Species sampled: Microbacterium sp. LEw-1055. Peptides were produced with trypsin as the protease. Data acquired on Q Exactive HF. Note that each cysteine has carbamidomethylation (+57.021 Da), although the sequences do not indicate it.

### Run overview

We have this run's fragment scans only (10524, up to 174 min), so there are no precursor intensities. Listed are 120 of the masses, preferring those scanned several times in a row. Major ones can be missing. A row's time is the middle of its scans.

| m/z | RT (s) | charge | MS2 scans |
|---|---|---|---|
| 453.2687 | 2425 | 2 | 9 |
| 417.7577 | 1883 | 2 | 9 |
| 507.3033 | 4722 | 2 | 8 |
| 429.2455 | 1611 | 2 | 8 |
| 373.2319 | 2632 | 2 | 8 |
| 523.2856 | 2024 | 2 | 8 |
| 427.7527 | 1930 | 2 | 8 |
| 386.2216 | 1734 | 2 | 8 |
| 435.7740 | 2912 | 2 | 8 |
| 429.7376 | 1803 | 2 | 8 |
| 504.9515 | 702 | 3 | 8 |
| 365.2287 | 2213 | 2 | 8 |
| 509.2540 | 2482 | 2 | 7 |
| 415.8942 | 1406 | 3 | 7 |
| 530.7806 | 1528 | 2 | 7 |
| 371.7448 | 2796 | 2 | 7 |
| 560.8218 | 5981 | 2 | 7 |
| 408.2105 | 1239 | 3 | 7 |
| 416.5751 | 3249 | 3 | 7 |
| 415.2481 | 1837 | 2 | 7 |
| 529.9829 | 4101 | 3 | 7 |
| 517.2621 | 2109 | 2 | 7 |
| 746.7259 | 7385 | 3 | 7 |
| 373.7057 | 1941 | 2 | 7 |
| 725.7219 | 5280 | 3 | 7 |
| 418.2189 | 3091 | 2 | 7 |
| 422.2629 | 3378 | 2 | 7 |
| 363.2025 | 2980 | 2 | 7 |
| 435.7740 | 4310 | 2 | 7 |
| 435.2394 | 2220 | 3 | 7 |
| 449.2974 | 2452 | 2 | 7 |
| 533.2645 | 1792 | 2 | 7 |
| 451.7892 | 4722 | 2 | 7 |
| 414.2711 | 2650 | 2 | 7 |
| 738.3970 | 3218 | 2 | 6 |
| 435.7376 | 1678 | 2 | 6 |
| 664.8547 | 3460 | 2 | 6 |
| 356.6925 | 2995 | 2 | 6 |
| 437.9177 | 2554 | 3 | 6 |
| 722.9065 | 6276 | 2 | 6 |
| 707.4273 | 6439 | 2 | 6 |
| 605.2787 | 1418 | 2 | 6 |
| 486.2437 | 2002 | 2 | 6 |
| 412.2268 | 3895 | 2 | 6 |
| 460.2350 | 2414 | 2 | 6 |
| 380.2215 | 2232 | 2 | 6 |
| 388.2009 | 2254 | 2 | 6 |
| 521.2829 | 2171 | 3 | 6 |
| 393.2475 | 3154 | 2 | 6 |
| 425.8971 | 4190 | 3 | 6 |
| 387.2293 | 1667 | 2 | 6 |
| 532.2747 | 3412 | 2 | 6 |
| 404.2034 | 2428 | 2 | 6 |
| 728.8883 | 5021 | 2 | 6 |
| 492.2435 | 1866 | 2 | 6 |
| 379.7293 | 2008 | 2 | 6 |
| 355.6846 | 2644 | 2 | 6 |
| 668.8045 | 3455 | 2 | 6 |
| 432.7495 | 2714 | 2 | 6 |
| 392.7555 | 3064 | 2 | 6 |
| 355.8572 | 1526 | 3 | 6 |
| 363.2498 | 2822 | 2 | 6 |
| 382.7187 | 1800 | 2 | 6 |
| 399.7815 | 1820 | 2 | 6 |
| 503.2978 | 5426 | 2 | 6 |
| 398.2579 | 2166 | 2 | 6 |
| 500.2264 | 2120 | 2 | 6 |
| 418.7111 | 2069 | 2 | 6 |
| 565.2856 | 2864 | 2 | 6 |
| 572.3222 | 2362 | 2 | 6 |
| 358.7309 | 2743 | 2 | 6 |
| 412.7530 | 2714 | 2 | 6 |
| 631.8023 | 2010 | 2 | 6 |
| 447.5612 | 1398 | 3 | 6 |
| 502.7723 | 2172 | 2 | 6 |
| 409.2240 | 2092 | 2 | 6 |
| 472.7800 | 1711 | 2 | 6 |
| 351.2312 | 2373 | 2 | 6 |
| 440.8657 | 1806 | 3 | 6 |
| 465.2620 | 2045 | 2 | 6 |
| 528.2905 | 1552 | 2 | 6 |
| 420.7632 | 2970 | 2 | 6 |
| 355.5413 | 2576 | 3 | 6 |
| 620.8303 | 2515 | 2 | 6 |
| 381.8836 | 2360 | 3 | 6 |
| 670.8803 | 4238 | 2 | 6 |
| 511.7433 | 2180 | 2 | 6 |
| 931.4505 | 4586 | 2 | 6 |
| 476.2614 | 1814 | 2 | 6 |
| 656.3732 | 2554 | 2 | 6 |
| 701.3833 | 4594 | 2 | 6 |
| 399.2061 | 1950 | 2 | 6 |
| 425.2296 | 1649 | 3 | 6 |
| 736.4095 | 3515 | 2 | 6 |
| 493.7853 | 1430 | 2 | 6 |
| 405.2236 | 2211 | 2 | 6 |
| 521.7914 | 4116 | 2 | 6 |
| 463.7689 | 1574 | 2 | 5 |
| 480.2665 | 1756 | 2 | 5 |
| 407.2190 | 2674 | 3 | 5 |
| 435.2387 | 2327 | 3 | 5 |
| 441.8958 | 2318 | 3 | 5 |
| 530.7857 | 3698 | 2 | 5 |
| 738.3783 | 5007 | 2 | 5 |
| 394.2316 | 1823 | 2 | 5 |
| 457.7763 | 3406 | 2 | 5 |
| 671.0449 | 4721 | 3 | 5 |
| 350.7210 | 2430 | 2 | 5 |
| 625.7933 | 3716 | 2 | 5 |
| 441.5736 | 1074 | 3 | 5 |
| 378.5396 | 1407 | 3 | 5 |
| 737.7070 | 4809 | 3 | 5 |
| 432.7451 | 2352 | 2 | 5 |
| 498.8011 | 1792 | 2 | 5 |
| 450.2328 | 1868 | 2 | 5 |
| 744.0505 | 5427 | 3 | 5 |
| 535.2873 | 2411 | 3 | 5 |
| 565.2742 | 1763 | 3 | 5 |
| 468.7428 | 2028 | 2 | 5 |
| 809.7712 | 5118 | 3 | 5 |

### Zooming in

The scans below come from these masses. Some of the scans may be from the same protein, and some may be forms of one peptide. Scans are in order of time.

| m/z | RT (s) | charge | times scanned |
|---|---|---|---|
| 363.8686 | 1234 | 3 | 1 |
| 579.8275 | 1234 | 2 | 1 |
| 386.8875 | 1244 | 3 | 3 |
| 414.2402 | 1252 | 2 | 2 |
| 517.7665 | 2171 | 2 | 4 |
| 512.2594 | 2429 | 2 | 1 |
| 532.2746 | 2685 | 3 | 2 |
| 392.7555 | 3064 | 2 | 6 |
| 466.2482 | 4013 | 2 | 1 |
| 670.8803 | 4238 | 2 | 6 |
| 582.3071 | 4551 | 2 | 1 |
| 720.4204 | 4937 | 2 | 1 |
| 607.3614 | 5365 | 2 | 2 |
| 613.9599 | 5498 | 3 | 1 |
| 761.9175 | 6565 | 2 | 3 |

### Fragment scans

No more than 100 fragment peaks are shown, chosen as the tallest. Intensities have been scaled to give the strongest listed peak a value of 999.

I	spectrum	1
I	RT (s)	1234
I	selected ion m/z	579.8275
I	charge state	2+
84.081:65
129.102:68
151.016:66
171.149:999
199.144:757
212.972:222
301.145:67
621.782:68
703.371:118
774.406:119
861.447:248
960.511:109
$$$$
What each peak is:
703.371,y6
774.406,y7
861.447,y8
960.511,y9
199.144,b2
129.102,y1-H2O
171.149,a2
84.081,immonium K-NH3
Likeliest peptide: VVVSAGDRVEK
Confidence: probable

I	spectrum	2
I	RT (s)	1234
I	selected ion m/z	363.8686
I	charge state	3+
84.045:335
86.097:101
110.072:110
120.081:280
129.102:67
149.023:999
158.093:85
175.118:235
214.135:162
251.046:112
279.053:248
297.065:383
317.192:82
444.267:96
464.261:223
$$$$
What each peak is:
175.118,y1
317.192,y3
464.261,y4
158.093,y1-NH3
84.045,immonium Q-NH3
120.081,immonium F
Likeliest peptide: GRVNQAFAAR
Confidence: probable

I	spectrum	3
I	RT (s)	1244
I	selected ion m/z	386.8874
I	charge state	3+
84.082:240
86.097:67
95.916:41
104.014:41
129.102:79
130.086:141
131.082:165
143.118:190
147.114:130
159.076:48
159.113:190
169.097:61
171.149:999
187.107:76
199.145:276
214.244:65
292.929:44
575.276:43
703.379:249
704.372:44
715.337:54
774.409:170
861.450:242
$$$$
The same neutral mass as scan 1, at another charge and at about the same time. The peaks in common include scan 1's b2, y6, y7 and y8.
What each peak is:
147.114,y1
703.379,y6
774.409,y7
861.450,y8
199.145,b2
129.102,y1-H2O
130.086,y1-NH3
171.149,a2
131.082,internal-SA-CO
159.076,internal-SA
159.113,internal-VS-CO
169.097,internal-VS-H2O
187.107,internal-VS
84.082,immonium K-NH3
Likeliest peptide: VVVSAGDRVEK
Confidence: secure

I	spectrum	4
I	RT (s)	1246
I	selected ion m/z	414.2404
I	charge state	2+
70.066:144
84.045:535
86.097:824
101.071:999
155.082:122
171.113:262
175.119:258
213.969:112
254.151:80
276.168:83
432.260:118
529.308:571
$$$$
What each peak is:
175.119,y1
276.168,y2
432.260,y4
529.308,y5
171.113,b2
155.082,internal-PG
254.151,internal-PGV
70.066,immonium P
84.045,immonium Q-NH3
86.097,immonium L/I
101.071,immonium Q
Likeliest peptide: LGQPGVTR
Confidence: secure

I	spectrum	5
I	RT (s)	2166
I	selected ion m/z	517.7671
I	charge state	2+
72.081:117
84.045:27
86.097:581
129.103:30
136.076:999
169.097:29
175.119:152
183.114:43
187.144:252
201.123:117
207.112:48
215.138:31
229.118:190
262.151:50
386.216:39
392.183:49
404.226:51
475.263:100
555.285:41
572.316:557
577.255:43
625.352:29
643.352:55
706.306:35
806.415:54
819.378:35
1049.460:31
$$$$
What each peak is:
175.119,y1
404.226,y4
475.263,y5
572.316,y6
643.352,y7
806.415,y8
229.118,b2
392.183,b3
386.216,y4-H2O
555.285,y6-NH3
201.123,a2
169.097,internal-AP
86.097,immonium L/I
136.076,immonium Y
Likeliest peptide: LDYAPAGATR
Confidence: secure

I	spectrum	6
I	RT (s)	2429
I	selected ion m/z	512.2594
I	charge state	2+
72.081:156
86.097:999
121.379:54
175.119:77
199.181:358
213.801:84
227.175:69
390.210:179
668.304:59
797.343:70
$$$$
What each peak is:
175.119,y1
390.210,y3
668.304,y5
797.343,y6
227.175,b2
199.181,a2
86.097,immonium L/I
Likeliest peptide: LLEYDTNR
Confidence: secure

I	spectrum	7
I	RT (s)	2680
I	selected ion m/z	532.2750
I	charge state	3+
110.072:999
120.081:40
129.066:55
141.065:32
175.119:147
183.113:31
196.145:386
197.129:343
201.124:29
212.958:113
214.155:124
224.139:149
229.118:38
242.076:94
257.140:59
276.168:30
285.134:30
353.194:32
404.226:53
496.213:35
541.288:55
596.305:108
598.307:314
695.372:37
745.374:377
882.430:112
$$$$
What each peak is:
175.119,y1
276.168,y2
404.226,y3
541.288,y4
598.307,y5
745.374,y6
882.430,y7
596.305,b11 2+
224.139,b2-H2O
695.372,b7-H2O
214.155,a2
201.124,internal-LD-CO
229.118,internal-LD
257.140,internal-HF-CO
285.134,internal-HF
110.072,immonium H
120.081,immonium F
Likeliest peptide: QLLDSGVHFGHQTR
Confidence: secure

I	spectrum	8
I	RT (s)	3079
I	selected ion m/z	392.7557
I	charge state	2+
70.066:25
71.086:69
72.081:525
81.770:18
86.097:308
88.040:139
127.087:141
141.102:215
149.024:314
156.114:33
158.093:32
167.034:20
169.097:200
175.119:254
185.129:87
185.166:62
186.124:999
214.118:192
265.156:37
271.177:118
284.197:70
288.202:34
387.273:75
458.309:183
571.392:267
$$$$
What each peak is:
175.119,y1
288.202,y2
387.273,y3
458.309,y4
571.392,y5
214.118,b2
158.093,y1-NH3
271.177,y2-NH3
186.124,a2
185.129,internal-IA
284.197,internal-VIA
72.081,immonium V
86.097,immonium L/I
Likeliest peptide: NVIAVIR
Confidence: secure

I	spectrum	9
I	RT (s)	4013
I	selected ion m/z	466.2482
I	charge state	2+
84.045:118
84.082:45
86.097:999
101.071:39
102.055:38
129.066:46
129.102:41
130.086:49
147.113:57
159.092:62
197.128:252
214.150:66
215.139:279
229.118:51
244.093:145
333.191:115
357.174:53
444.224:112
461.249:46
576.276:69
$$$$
What each peak is:
147.113,y1
333.191,y2
461.249,y3
576.276,y4
129.102,y1-H2O
130.086,y1-NH3
444.224,y3-NH3
102.055,a1
215.139,a2
229.118,internal-LD
244.093,internal-DQ
357.174,internal-LDQ
84.045,immonium E-H2O
84.082,immonium K-NH3
86.097,immonium L/I
101.071,immonium Q
159.092,immonium W
Likeliest peptide: ELLDQWK
Confidence: secure

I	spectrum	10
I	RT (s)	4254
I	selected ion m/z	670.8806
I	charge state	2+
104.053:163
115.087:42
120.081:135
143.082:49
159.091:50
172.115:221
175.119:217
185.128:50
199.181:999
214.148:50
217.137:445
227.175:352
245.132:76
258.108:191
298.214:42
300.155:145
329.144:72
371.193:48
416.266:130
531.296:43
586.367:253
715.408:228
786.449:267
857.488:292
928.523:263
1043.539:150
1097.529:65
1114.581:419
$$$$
What each peak is:
175.119,y1
416.266,y3
586.367,y5
715.408,y6
786.449,y7
857.488,y8
928.523,y9
1043.539,y10
1114.581,y11
227.175,b2
298.214,b3
199.181,a2
115.087,internal-AA-CO
143.082,internal-AA
185.128,internal-IA
258.108,internal-ADA
300.155,internal-IAD
329.144,internal-ADAA
371.193,internal-IADA
Likeliest peptide: IIADAAAEGLIQR
Confidence: secure

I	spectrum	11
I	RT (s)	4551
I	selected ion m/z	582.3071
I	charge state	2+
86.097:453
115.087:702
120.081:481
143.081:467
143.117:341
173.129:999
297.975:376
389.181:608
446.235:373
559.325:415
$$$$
What each peak is:
446.235,y4
559.325,y5
143.081,b2
115.087,a2
86.097,immonium L/I
120.081,immonium F
Likeliest peptide: AAVDTFLEAAR
Confidence: probable

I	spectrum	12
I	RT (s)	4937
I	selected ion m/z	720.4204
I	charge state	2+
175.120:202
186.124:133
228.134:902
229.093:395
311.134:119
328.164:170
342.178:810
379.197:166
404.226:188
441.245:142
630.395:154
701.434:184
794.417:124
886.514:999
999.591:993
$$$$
What each peak is:
175.120,y1
404.226,y3
630.395,y5
701.434,y6
886.514,y8
999.591,y9
228.134,b2
342.178,b3
441.245,b4
229.093,internal-NN
328.164,internal-NNV
Likeliest peptide: INNVLGQALLTQR
Confidence: secure

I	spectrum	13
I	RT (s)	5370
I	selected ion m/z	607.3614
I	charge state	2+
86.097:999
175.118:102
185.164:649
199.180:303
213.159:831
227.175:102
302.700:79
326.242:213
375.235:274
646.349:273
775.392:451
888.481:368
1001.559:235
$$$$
What each peak is:
175.118,y1
375.235,y3
646.349,y6
775.392,y7
888.481,y8
1001.559,y9
213.159,b2
326.242,b3
185.164,a2
199.180,internal-LL-CO
227.175,internal-LL
86.097,immonium L/I
Likeliest peptide: VLLIEGVDSLR
Confidence: secure

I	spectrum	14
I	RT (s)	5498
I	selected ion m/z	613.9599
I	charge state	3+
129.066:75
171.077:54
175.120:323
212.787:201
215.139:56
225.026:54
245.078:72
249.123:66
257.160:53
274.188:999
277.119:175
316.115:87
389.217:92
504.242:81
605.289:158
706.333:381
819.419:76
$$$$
What each peak is:
175.120,y1
274.188,y2
389.217,y3
504.242,y4
605.289,y5
706.333,y6
819.419,y7
129.066,b2
257.160,y2-NH3
215.139,internal-IT
245.078,internal-DE
249.123,internal-FE-CO
277.119,internal-FE
316.115,internal-DEA
Likeliest peptide: GASTDEAIFEITTDDVR
Confidence: secure

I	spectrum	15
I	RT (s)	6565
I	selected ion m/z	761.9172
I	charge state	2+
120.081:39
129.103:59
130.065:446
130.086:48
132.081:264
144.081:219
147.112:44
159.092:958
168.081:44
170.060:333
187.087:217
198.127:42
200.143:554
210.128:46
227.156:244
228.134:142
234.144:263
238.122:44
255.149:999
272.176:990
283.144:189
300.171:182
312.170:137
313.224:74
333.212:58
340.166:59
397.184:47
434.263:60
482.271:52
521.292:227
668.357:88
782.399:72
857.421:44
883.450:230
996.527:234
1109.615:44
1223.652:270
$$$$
What each peak is:
147.112,y1
234.144,y2
333.212,y3
434.263,y4
521.292,y5
668.357,y6
782.399,y7
883.450,y8
996.527,y9
1109.615,y10
1223.652,y12
300.171,b2
129.103,y1-H2O
130.086,y1-NH3
272.176,a2
228.134,internal-LGG
120.081,immonium F
159.092,immonium W
Likeliest peptide: WLGGLLTNFSTVSK
Confidence: secure

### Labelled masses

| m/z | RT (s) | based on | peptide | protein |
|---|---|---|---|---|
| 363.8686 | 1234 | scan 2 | GRVNQAFAAR | - |
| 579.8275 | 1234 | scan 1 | VVVSAGDRVEK | - |
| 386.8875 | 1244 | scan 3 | VVVSAGDRVEK | - |
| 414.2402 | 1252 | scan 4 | LGQPGVTR | - |
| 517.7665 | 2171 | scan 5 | LDYAPAGATR | - |
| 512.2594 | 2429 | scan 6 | LLEYDTNR | - |
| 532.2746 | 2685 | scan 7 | QLLDSGVHFGHQTR | rpsB |
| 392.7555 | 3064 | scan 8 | NVIAVIR | - |
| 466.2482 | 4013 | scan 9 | ELLDQWK | - |
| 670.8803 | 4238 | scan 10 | IIADAAAEGLIQR | rpsB |
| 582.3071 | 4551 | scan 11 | AAVDTFLEAAR | - |
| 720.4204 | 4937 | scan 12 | INNVLGQALLTQR | - |
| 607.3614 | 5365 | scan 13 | VLLIEGVDSLR | - |
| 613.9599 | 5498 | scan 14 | GASTDEAIFEITTDDVR | - |
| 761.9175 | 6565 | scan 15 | WLGGLLTNFSTVSK | - |

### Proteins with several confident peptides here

- Scans 7 and 10: 2 peptides of Small ribosomal subunit protein uS2 (rpsB, A0A147EVH8, Microbacterium testaceum). These scans cover residues 8-21 and 217-229 of its 301 residues.